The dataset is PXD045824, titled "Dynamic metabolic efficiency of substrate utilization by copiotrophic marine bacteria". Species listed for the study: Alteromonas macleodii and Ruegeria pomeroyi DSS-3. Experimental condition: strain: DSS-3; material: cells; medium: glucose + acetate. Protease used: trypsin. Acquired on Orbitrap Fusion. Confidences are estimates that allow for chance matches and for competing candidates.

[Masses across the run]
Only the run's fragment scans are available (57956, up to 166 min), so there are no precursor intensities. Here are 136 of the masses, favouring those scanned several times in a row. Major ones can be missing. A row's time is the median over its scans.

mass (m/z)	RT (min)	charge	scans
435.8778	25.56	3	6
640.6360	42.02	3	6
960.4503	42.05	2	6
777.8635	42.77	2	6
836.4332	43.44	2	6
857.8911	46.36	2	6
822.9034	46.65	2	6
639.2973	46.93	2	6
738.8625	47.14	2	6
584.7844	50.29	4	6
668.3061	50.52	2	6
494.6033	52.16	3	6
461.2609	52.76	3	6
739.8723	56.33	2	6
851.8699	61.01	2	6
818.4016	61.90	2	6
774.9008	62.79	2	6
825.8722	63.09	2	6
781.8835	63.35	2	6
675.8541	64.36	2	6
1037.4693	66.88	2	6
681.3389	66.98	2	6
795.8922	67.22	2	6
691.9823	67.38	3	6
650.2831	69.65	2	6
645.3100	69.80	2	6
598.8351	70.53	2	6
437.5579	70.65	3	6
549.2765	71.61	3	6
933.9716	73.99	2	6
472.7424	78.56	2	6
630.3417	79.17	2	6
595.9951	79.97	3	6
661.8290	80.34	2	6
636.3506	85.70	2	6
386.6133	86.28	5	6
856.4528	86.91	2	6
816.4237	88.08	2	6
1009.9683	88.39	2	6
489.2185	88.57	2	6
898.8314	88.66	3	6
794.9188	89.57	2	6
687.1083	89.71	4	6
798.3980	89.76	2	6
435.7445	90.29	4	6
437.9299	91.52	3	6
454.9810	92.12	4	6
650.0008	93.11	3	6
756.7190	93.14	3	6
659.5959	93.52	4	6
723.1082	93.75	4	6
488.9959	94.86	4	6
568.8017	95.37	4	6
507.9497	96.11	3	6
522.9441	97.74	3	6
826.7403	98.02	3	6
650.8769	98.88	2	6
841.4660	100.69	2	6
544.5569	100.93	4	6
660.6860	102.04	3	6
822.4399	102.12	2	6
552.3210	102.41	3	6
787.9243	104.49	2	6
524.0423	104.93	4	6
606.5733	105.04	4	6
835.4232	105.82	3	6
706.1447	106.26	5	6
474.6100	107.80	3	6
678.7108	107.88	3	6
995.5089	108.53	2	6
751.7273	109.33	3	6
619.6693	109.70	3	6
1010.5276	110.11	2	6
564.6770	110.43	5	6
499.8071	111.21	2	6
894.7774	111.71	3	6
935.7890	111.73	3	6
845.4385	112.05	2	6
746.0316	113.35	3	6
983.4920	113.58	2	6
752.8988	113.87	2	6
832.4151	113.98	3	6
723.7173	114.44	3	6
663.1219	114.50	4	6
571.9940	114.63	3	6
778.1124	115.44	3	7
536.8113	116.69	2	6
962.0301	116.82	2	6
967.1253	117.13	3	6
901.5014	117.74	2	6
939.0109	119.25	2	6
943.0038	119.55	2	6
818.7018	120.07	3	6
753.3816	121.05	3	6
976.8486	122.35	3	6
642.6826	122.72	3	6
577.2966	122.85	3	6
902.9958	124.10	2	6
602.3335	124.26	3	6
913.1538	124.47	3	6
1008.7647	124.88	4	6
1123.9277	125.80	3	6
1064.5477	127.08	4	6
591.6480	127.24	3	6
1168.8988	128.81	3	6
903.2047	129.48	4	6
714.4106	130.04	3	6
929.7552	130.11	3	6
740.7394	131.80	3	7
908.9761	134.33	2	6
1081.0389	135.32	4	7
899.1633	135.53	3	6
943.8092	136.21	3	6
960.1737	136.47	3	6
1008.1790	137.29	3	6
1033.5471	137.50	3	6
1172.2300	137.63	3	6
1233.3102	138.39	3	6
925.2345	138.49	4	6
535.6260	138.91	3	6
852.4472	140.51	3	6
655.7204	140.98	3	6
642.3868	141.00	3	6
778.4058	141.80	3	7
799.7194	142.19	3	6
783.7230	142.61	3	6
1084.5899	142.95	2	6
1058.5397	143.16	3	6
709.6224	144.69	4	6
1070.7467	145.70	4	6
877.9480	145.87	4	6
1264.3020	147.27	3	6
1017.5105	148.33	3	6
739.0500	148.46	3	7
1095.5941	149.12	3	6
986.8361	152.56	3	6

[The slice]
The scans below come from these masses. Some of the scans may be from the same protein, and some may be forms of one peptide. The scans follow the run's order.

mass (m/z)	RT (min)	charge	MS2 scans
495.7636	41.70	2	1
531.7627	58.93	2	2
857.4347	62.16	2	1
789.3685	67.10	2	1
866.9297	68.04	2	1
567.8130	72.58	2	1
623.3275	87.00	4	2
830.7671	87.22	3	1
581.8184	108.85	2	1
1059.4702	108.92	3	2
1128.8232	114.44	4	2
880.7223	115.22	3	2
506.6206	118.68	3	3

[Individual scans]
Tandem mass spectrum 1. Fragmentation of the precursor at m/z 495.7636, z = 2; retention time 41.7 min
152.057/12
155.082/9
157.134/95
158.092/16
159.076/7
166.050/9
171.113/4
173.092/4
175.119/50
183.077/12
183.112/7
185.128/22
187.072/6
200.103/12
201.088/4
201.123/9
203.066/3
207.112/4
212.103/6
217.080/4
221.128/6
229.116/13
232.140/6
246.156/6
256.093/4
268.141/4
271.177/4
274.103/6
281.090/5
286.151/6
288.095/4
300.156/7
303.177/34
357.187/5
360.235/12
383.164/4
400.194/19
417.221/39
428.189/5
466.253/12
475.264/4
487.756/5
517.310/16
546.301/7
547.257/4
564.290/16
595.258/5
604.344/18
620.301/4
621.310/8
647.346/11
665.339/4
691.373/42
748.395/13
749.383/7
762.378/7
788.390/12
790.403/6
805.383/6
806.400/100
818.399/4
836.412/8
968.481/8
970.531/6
First choice: AIDSSGTALR - 99%
Fragment matches: y(8) 806.400, a(2) 157.134, y(1) 175.119, y(7) 691.373, b(2) 185.128, y(6) 604.344, y(5) 517.310, y(1)-NH3 158.092, int(ID) 229.116, y(8)-H2O 788.390, int(ID-CO) 201.123, int(TA-H2O) 155.082, int(GT) 159.076, b(3) 300.156, int(TA) 173.092, y(2)-NH3 271.177, int(DS) 203.066

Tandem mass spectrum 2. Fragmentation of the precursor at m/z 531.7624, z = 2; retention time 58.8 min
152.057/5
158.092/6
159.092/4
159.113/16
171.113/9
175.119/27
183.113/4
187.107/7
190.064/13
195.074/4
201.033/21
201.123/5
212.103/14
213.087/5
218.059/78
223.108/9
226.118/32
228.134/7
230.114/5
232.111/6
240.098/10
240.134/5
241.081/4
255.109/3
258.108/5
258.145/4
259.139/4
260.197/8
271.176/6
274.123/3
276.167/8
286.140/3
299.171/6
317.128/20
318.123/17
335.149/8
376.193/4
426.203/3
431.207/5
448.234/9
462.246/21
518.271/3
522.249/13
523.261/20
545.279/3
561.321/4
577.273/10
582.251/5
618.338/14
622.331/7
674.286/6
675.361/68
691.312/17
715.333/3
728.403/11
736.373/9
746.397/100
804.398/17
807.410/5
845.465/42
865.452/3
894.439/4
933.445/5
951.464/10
First choice: GC(+57.02)VAGGLIC(+57.02)R - 99%
Fragment matches: y(7) 746.397, b(2) 218.059, y(6) 675.361, y(8) 845.465, y(1) 175.119, b(3) 317.128, y(2)-NH3 318.123, y(5) 618.338, a(2) 190.064, int(VA) 171.113, y(3) 448.234, y(2) 335.149, int(VAG) 228.134, int(AGGL) 299.171, y(1)-NH3 158.092, y(3)-NH3 431.207, y(4) 561.321, int(IC(+57.02)) 274.123
Probable co-eluting peptide: QELNDWTR (2+), giving b(2) 258.108, y(2) 276.167, y(3) 462.246, y(4) 577.273, y(5) 691.312, y(6) 804.398, y(7) 933.445

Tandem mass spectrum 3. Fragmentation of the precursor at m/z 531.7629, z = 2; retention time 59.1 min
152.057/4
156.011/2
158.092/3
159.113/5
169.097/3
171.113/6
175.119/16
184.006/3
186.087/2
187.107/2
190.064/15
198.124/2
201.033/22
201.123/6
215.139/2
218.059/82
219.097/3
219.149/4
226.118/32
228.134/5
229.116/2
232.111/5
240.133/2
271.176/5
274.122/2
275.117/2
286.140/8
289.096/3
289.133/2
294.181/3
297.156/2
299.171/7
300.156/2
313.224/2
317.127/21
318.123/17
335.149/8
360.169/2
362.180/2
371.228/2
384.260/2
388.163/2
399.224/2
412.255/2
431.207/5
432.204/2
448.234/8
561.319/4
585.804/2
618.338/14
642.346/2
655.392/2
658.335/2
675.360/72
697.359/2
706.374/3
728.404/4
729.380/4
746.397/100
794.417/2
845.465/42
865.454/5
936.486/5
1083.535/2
The same precursor as scan 2 and at about the same time. Shared peaks include scan 2's y(1), y(2), y(3), y(4), y(5), y(6), y(7) and y(8).
First choice: GC(+57.02)VAGGLIC(+57.02)R - 99%
Fragment matches: y(7) 746.397, b(2) 218.059, y(6) 675.360, y(8) 845.465, b(3) 317.127, y(2)-NH3 318.123, y(1) 175.119, a(2) 190.064, y(5) 618.338, y(2) 335.149, y(3) 448.234, int(AGGL) 299.171, int(VA) 171.113, y(3)-NH3 431.207, int(VAG) 228.134, y(4) 561.319, y(1)-NH3 158.092, b(4) 388.163, y(6)-NH3 658.335, a(3) 289.133, int(IC(+57.02)) 274.122, int(AGG) 186.087, a(4) 360.169

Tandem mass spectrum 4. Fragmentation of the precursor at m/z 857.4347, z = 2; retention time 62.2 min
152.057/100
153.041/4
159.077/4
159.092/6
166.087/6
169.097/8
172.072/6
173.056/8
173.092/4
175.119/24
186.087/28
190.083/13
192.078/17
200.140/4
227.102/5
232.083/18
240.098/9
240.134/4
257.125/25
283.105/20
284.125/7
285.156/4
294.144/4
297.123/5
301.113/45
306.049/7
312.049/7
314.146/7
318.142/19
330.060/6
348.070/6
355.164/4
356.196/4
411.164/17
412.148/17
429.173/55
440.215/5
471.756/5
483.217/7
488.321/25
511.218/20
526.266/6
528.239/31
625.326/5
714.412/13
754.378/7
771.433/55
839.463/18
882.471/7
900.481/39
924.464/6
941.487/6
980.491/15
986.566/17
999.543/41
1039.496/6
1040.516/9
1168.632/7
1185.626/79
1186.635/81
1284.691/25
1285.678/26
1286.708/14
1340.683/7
First choice: DGQQVWVEGPEGGKVK with an M+1 precursor - 90%
Fragment matches: y(11) iso1 1186.635, y(11) 1185.626, y(8) 771.433, b(4) 429.173, b(3) 301.113, y(10) 999.543, y(9) 900.481, b(5) 528.239, int(GQ) 186.087, int(QQ) 257.125, y(12) 1284.691, y(5) 488.321, b(5)-NH3 511.218, b(3)-H2O 283.105, b(4)-H2O 411.164, b(4)-NH3 412.148, y(7) 714.412, b(2) 173.056, int(GQQ) 314.146, int(EGP) 284.125, y(9)-H2O 882.471, immonium W 159.092, int(PE) 227.102

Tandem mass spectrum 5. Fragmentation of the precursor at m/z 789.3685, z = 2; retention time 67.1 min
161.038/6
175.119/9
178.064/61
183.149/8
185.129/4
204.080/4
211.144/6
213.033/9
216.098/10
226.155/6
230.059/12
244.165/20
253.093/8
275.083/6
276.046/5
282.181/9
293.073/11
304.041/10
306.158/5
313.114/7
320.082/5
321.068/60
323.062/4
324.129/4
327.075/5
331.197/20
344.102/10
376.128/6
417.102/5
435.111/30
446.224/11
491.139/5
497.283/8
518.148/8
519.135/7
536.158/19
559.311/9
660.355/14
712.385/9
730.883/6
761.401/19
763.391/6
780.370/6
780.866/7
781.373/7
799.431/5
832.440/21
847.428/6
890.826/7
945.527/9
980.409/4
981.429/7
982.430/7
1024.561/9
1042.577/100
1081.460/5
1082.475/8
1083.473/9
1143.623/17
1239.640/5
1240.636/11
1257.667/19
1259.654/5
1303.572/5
First choice: C(+57.02)C(+57.02)NTPLATTLDSPK - 99%
Fragment matches: y(10) 1042.577, b(2) 321.068, b(3) 435.111, y(8) 832.440, y(3) 331.197, y(2) 244.165, y(12) 1257.667, b(4) 536.158, y(7) 761.401, y(11) 1143.623, y(6) 660.355, y(12)-NH3 1240.636, a(2) 293.073, y(4) 446.224, int(NT) 216.098, int(PLA) 282.181, y(10)-H2O 1024.561, y(5) 559.311, y(9) 945.527, b(4)-H2O 518.148, int(PL-CO) 183.149, b(4)-NH3 519.135, int(C(+57.02)NT) 376.128, int(PL) 211.144, y(2)-H2O 226.155, b(3)-H2O 417.102, int(LA) 185.129

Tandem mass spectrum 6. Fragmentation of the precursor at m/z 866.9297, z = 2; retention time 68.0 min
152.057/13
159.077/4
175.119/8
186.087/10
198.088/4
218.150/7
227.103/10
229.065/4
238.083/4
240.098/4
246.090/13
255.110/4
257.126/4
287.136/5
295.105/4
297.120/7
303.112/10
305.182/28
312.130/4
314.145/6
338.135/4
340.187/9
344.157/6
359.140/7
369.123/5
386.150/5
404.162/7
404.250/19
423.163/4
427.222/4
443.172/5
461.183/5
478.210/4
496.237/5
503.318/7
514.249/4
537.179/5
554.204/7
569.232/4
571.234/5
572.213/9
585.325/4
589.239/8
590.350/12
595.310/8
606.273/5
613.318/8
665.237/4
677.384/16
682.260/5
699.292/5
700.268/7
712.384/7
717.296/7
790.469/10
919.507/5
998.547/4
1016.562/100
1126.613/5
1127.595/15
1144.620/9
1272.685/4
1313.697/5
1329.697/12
First choice: MNGTGQQPELSSVVSAK - 99%
Fragment matches: y(10) 1016.562, y(3) 305.182, y(4) 404.250, y(7) 677.384, y(11)-NH3 1127.595, b(2) 246.090, y(13) 1329.697, y(6) 590.350, b(3) 303.112, int(PE) 227.103, int(GQ) 186.087, y(8) 790.469, int(PEL) 340.187, b(6)-NH3 572.213, y(11) 1144.620, b(6) 589.239, int(PELSSV) 613.318, b(7) 717.296, y(2) 218.150, b(4) 404.162, b(7)-NH3 700.268, y(5) 503.318, int(GQQ) 314.145, int(GTGQ) 344.157, y(11)-H2O 1126.613, int(TGQ) 287.136, b(4)-H2O 386.150, b(5) 461.183, y(9) 919.507, b(5)-H2O 443.172, b(7)-H2O 699.292, b(6)-H2O 571.234, int(PELS) 427.222, y(10)-H2O 998.547, int(GT) 159.077, int(QQ) 257.126, b(2)-NH3 229.065, int(PELSS) 514.249, y(12) 1272.685

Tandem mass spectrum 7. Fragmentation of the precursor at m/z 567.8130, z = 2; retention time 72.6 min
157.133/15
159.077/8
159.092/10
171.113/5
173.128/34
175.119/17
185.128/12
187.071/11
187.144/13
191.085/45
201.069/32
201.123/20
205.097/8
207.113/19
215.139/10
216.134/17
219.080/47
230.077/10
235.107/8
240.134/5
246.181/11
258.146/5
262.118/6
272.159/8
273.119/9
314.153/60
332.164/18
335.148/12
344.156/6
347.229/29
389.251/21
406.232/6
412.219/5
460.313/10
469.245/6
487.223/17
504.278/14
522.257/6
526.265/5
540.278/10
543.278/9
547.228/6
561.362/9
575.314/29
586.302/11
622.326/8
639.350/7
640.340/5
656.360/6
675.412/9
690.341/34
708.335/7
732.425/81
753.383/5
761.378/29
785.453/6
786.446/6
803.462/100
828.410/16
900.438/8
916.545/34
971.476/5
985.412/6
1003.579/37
First choice: MSLAGNTLTVK - 99%
Fragment matches: y(8) 803.462, y(7) 732.425, b(3)-H2O 314.153, b(2) 219.080, a(2) 191.085, y(10) 1003.579, y(9) 916.545, int(SL-CO) 173.128, b(2)-H2O 201.069, y(3) 347.229, int(SL) 201.123, b(3) 332.164, int(LA-CO) 157.133, int(TL-CO) 187.144, int(LA) 185.128, y(2) 246.181, int(TL) 215.139, y(4) 460.313, y(5) 561.362, int(GNT) 273.119, int(SLA) 272.159, int(AGNT) 344.156, y(8)-H2O 785.453

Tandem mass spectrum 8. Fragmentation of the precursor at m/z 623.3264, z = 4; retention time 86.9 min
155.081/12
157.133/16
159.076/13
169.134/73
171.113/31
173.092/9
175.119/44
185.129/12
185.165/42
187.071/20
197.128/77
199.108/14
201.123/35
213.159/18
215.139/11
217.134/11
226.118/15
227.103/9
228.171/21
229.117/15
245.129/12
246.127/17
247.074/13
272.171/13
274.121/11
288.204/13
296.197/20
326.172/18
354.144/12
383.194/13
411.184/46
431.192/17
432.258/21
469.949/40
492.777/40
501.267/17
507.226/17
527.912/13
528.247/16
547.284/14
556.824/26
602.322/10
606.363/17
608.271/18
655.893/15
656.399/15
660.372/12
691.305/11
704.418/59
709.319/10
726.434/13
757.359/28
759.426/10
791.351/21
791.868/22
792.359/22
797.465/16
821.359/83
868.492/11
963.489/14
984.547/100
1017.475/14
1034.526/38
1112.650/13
First choice: TPFFDTSTGEPVVKPQVLDKER - 99%
Fragment matches: y(8) 984.547, y(12)^2 704.418, y(1) 175.119, y(12)^3 469.949, y(8)^2 492.777, a(2) 171.113, y(9)^2 556.824, y(3) 432.258, int(PVV) 296.197, b(5) 608.271, int(EPV) 326.172, int(PFFD) 507.226, y(10)^2 606.363, y(11)^2 iso1 656.399, y(11)^2 655.893, b(2) 199.108, y(4) 547.284, int(GEPV) 383.194, y(9) 1112.650, y(5) 660.372, b(6)-H2O 691.305, b(6) 709.319

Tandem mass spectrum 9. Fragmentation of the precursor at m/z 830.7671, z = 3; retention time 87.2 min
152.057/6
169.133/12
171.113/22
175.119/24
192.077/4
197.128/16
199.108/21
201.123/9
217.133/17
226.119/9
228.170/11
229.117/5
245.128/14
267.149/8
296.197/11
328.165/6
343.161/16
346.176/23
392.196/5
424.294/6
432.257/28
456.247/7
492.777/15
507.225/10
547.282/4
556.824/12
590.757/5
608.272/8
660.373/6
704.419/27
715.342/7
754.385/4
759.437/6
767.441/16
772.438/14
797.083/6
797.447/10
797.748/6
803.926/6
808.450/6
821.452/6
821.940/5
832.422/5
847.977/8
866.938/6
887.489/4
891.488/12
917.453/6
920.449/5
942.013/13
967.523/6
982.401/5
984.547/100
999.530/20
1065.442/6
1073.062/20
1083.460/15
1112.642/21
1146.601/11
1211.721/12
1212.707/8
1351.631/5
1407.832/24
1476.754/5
Same neutral mass as scan 8, in a different charge state and at about the same time. The peaks in common include that scan's y(3), y(4), y(5), y(8), y(8)^2, y(9), y(9)^2 and y(12)^2.
First choice: TPFFDTSTGEPVVKPQVLDKER - 99%
Fragment matches: y(8) 984.547, y(3) 432.257, y(12)^2 704.419, y(12) 1407.832, y(1) 175.119, b(3) 346.176, a(2) 171.113, y(9) 1112.642, b(2) 199.108, y(18)^2 999.530, y(19)^2 1073.062, int(PF-CO) 217.133, int(PV) 197.128, b(10) 1083.460, y(8)^2 492.777, int(PF) 245.128, y(17)^2 942.013, y(9)^2 556.824, y(10) 1211.721, y(16)^2 891.488, int(PV-CO) 169.133, y(20)^2 1146.601, int(VK) 228.170, int(PVV) 296.197, y(14)^2 797.447, int(PFFD) 507.225, int(PQ) 226.119, int(LD-CO) 201.123, b(5) 608.272, y(15)^2 847.977, int(QVLD) 456.247, b(10)-H2O 1065.442, y(6) 759.437, b(3)-H2O 328.165, int(PVVK) 424.294, y(5) 660.373, y(8)-NH3 967.523, y(21)^3 797.083, int(PFF) 392.196, int(LD) 229.117, y(7) 887.489, y(4) 547.282

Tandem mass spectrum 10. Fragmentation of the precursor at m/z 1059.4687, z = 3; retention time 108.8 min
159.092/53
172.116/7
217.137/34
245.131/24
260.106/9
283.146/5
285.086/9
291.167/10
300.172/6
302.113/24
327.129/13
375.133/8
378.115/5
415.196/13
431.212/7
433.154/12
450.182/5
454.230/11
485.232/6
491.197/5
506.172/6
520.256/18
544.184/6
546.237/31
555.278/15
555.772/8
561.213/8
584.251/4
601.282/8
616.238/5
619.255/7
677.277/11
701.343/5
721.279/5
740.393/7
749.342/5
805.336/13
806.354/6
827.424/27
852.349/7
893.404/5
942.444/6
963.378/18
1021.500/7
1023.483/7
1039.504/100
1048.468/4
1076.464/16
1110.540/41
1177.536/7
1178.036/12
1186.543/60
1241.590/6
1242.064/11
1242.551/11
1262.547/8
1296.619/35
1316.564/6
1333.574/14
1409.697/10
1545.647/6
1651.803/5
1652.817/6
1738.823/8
First choice: MLWDMQPGGDGSYSGGQIWAPDSGKTYGSK - 90%
Fragment matches: y(10) 1039.504, y(24)^2 1186.543, immonium W 159.092, y(11) 1110.540, y(12) 1296.619, a(2) 217.137, b(4) 546.237, y(8) 827.424, int(WD) 302.113, b(2) 245.131, y(10)^2 520.256, y(5) 555.278, int(LWD) 415.196, int(PGGD) 327.129, b(6) 805.336, int(WDM) 433.154, y(24)-NH3^2 1178.036, y(25)-NH3^2 1242.064, y(4) 454.230, b(5) 677.277, y(13) 1409.697, y(3) 291.167, int(MQ) 260.106, int(WDMQ) 561.213, int(DMQ) 375.133, y(11)^2 555.772, y(17) 1738.823, y(24)-H2O^2 1177.536, y(10)-H2O 1021.500, y(7) 740.393, y(20)^2 1023.483, b(3) 431.212, int(PDSGK) 485.232, int(LW) 300.172, y(16) iso1 1652.817, y(9) 942.444, y(16) 1651.803

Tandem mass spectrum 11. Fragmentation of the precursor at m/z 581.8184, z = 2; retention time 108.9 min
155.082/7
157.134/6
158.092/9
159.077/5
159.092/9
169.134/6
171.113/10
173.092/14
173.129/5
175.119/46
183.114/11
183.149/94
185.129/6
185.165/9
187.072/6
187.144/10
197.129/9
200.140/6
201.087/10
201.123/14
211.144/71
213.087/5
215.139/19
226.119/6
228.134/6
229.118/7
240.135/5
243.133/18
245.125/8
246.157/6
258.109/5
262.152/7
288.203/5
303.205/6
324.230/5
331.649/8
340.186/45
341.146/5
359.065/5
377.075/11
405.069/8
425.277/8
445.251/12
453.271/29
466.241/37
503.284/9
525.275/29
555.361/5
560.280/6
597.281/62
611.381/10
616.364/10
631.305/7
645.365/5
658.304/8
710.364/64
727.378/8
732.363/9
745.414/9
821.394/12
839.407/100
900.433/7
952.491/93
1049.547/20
First choice: LPLEIMGFSR - 99%
Fragment matches: y(7) 839.407, a(2) 183.149, y(8) 952.491, b(2) 211.144, y(6) 710.364, y(5) 597.281, y(1) 175.119, int(PLE) 340.186, y(4) 466.241, b(4) 453.271, y(9)^2 525.275, y(9) 1049.547, int(LE-CO) 215.139, int(LE) 243.133, y(7)-H2O 821.394, y(1)-NH3 158.092, y(2)-NH3 245.125, a(4) 425.277, y(2) 262.152, b(3) 324.230

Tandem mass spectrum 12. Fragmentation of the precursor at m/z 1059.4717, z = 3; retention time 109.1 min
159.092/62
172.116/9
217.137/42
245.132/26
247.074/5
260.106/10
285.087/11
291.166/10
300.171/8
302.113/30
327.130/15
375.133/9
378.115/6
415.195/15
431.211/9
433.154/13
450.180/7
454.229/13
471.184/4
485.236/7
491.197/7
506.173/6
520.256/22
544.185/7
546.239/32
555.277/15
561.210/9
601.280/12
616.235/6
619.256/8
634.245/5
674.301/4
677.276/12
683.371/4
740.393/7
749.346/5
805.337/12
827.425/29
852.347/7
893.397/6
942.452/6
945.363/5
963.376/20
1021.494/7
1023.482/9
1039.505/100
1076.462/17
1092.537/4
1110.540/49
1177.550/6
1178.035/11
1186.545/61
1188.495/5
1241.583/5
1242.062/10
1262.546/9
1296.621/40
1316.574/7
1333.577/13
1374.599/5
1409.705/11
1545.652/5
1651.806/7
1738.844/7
Same precursor as scan 10 and at about the same time. Shared peaks include scan 10's y(10)^2, y(11), y(12), y(13), y(16), y(17), y(20)^2 and y(24)^2.
First choice: MLWDMQPGGDGSYSGGQIWAPDSGKTYGSK - 99%
Fragment matches: y(10) 1039.505, immonium W 159.092, y(24)^2 1186.545, y(11) 1110.540, a(2) 217.137, y(12) 1296.621, b(4) 546.239, int(WD) 302.113, y(8) 827.425, b(2) 245.132, y(10)^2 520.256, int(LWD) 415.195, y(5) 555.277, int(PGGD) 327.130, y(4) 454.229, int(WDM) 433.154, b(6) 805.337, b(5) 677.276, y(24)-NH3^2 1178.035, y(13) 1409.705, y(3) 291.166, int(MQ) 260.106, y(25)-NH3^2 1242.062, int(WDMQ) 561.210, y(20)^2 1023.482, int(DMQ) 375.133, b(3) 431.211, int(LW) 300.171, y(7) 740.393, int(PDSGK) 485.236, y(17) 1738.844, y(10)-H2O 1021.494, y(16) 1651.806, y(9) 942.452, int(DM) 247.074, y(11)-H2O 1092.537, y(6) 683.371, int(PGGDGS) 471.184

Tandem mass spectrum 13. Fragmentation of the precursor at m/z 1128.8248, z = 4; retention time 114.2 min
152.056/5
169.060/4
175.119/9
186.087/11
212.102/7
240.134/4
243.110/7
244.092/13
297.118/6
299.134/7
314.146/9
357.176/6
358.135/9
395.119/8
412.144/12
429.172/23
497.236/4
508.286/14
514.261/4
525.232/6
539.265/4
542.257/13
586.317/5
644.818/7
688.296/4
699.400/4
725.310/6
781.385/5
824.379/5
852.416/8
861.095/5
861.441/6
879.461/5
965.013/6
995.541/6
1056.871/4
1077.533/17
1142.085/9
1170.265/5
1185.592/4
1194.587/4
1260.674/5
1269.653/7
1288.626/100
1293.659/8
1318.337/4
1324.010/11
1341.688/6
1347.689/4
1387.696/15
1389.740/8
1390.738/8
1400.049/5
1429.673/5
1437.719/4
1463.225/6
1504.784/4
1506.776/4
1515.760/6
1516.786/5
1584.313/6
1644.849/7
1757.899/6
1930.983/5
First choice: unidentified

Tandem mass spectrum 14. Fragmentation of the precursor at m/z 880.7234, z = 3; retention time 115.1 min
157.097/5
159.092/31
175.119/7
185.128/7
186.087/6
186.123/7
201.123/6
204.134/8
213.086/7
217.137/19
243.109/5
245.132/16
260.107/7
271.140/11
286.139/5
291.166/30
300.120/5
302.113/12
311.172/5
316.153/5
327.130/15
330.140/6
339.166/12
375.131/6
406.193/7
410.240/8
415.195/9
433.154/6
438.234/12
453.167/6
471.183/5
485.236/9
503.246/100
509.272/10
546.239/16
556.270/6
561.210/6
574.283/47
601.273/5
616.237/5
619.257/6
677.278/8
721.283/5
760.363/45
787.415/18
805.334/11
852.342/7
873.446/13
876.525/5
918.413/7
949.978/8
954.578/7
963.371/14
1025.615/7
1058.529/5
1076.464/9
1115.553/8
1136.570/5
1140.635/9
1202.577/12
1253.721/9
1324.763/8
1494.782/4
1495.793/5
Compared with scan 10, this peptide measures about 536.24 Da lighter. Shared peaks include that scan's b(2), b(4), b(5) and b(6). Shifted by that mass, divided by the ion's charge: that scan's y(13) to 873.446 (y(8) here), y(16) to 1115.553 (y(11) here), y(17) to 1202.577 (y(12) here), y(24)^2 to 918.413 (y(19)^2 here).
First choice: MLWDMQPGGDGSYSGGQIWAPDSGK - 99%
Fragment matches: y(5) 503.246, y(6) 574.283, y(7) 760.363, immonium W 159.092, y(3) 291.166, a(2) 217.137, b(4) 546.239, b(2) 245.132, int(PGGD) 327.130, y(8) 873.446, int(WD) 302.113, y(12) 1202.577, b(6) 805.334, int(LWD) 415.195, y(5)-H2O 485.236, y(11) 1115.553, b(5) 677.278, y(2) 204.134, y(4) 406.193, int(MQ) 260.107, y(2)-H2O 186.123, int(PD) 213.086, y(19)^2 918.413, int(SGGQ) 330.140, int(GQ) 186.087, int(WDMQ) 561.210, y(6)-H2O 556.270, int(DMQ) 375.131, int(WDM) 433.154, int(PGGDGS) 471.183, int(PDS) 300.120, int(GGQ) 243.109, y(10) 1058.529

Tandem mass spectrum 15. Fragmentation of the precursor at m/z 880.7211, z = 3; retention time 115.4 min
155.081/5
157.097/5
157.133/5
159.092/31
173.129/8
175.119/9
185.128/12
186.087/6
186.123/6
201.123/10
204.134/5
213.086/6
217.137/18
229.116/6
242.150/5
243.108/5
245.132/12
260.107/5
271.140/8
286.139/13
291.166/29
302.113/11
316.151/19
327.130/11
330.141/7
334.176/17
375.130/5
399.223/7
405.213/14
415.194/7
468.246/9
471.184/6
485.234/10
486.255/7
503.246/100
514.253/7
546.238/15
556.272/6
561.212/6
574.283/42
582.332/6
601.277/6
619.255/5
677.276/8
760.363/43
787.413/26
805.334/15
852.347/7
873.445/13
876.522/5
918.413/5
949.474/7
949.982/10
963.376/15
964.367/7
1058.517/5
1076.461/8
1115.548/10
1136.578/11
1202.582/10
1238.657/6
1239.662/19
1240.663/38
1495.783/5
Same precursor as scan 14 and at about the same time. The peaks in common include that scan's y(5), y(6), y(7), y(8), y(10), y(11), y(12) and y(19)^2.
First choice: MLWDMQPGGDGSYSGGQIWAPDSGK - 99%
Fragment matches: y(5) 503.246, y(7) 760.363, y(6) 574.283, immonium W 159.092, y(3) 291.166, a(2) 217.137, b(6) 805.334, b(4) 546.238, y(8) 873.445, b(2) 245.132, int(PGGD) 327.130, int(WD) 302.113, y(12) 1202.582, y(5)-H2O 485.234, y(11) 1115.548, b(5) 677.276, int(SGGQ) 330.141, y(2)-H2O 186.123, y(6)-H2O 556.272, int(PGGDGS) 471.184, int(PD) 213.086, int(GQ) 186.087, int(WDMQ) 561.212, y(2) 204.134, int(MQ) 260.107, int(GGQ) 243.108, int(DMQ) 375.130, y(10) 1058.517, int(PG) 155.081, y(19)^2 918.413, int(QI) 242.150

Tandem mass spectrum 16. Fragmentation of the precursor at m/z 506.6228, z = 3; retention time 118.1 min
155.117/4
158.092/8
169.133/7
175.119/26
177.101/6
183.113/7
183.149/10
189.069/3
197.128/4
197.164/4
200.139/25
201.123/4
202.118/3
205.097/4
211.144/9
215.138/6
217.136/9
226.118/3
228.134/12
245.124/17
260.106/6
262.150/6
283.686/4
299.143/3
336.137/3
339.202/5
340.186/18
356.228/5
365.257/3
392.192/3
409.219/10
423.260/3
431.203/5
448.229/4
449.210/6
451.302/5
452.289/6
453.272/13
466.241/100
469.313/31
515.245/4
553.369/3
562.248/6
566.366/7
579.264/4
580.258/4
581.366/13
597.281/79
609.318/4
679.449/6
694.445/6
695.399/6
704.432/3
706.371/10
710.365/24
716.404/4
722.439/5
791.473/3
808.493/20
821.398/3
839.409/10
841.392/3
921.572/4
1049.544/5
Compared with scan 11, the neutral mass is about 355.22 Da heavier. The peaks in common include scan 11's y(1), y(2), y(4), y(5), y(6), y(7) and y(9). Shifted by that mass: that scan's b(2) to 566.366 (b(5) here), b(3) to 679.449 (b(6) here), b(4) to 808.493 (b(7) here).
First choice: NIKLPLEIMGFSR - 99%
Fragment matches: y(4) 466.241, y(5) 597.281, b(4) 469.313, y(1) 175.119, a(2) 200.139, y(6) 710.365, b(7) 808.493, int(PLE) 340.186, y(2)-NH3 245.124, int(LPLE) 453.272, b(2) 228.134, int(LP-CO) 183.149, y(7) 839.409, y(3) 409.219, int(LP) 211.144, y(1)-NH3 158.092, b(5) 566.366, b(6) 679.449, y(2) 262.150, y(4)-NH3 449.210, b(4)-NH3 452.289, int(GF-CO) 177.101, y(9) 1049.544, b(4)-H2O 451.302, b(3)-NH3 339.202, b(3) 356.228, y(4)-H2O 448.229, y(5)-NH3 580.258, b(5)^2 283.686, b(8) 921.572, int(GF) 205.097, b(7)-NH3 791.473, y(3)-NH3 392.192, int(MG) 189.069, y(7)-H2O 821.398, int(MGF) 336.137, y(5)^2 299.143

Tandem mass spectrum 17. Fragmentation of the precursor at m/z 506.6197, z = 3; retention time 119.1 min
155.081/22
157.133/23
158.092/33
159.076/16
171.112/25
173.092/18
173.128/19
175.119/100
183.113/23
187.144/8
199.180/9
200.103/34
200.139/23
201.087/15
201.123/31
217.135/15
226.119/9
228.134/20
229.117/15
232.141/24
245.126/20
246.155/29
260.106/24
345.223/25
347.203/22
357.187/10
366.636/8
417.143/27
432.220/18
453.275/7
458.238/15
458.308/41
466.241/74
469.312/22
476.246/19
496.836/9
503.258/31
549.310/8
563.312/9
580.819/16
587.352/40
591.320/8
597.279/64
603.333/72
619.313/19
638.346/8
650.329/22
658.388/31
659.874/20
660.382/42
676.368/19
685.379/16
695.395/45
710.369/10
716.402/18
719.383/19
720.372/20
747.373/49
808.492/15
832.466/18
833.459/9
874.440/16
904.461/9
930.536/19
The same precursor as scan 16. Recurring here: that scan's b(2), b(4), b(7), y(1), y(4), y(5) and y(6).
First choice: NIKLPLEIMGFSR - 99%
Fragment matches: y(1) 175.119, y(4) 466.241, y(5) 597.279, y(1)-NH3 158.092, a(2) 200.139, b(4) 469.312, y(2)-NH3 245.126, b(2) 228.134, b(7) 808.492, y(6) 710.369

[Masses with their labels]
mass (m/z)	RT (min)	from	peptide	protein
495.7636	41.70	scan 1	AIDSSGTALR	DUF2059 domain-containing protein (Q5LRX8)
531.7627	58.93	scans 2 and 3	GC(+57.02)VAGGLIC(+57.02)R	DUF2147 domain-containing protein (Q5LU96)
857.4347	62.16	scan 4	DGQQVWVEGPEGGKVK with an M+1 precursor	Formate dehydrogenase, alpha subunit, putative (Q5LSH2)
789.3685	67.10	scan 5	C(+57.02)C(+57.02)NTPLATTLDSPK	CENP-V/GFA domain-containing protein (Q5LTX0)
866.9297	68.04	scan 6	MNGTGQQPELSSVVSAK	ABC transporter, ATP-binding protein (Q5LSI3)
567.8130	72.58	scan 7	MSLAGNTLTVK	DUF2147 domain-containing protein (Q5LU96)
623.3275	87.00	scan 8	TPFFDTSTGEPVVKPQVLDKER	CENP-V/GFA domain-containing protein (Q5LTX0)
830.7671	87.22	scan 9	TPFFDTSTGEPVVKPQVLDKER	CENP-V/GFA domain-containing protein (Q5LTX0)
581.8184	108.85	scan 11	LPLEIMGFSR	ABC transporter, ATP-binding protein (Q5LSI3)
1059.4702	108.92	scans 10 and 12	MLWDMQPGGDGSYSGGQIWAPDSGKTYGSK	DUF2147 domain-containing protein (Q5LU96)
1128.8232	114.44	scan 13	unlabelled	-
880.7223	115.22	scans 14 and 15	MLWDMQPGGDGSYSGGQIWAPDSGK	DUF2147 domain-containing protein (Q5LU96)
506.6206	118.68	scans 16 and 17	NIKLPLEIMGFSR	ABC transporter, ATP-binding protein (Q5LSI3)

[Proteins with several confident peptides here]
- Scans 2, 3, 7, 10, 12, 14 and 15: 4 peptides of DUF2147 domain-containing protein (SPO1159, Q5LU96). These scans cover residues 74-124 of its 132 residues.
- Scans 5, 8 and 9: 2 peptides of CENP-V/GFA domain-containing protein (SPO1290, Q5LTX0). These scans cover residues 93-106 and 167-188 of its 194 residues.
- Scans 6, 11, 16 and 17: 3 peptides of ABC transporter, ATP-binding protein (SPO1785, Q5LSI3). These scans cover residues 1-17 and 108-120 of its 267 residues.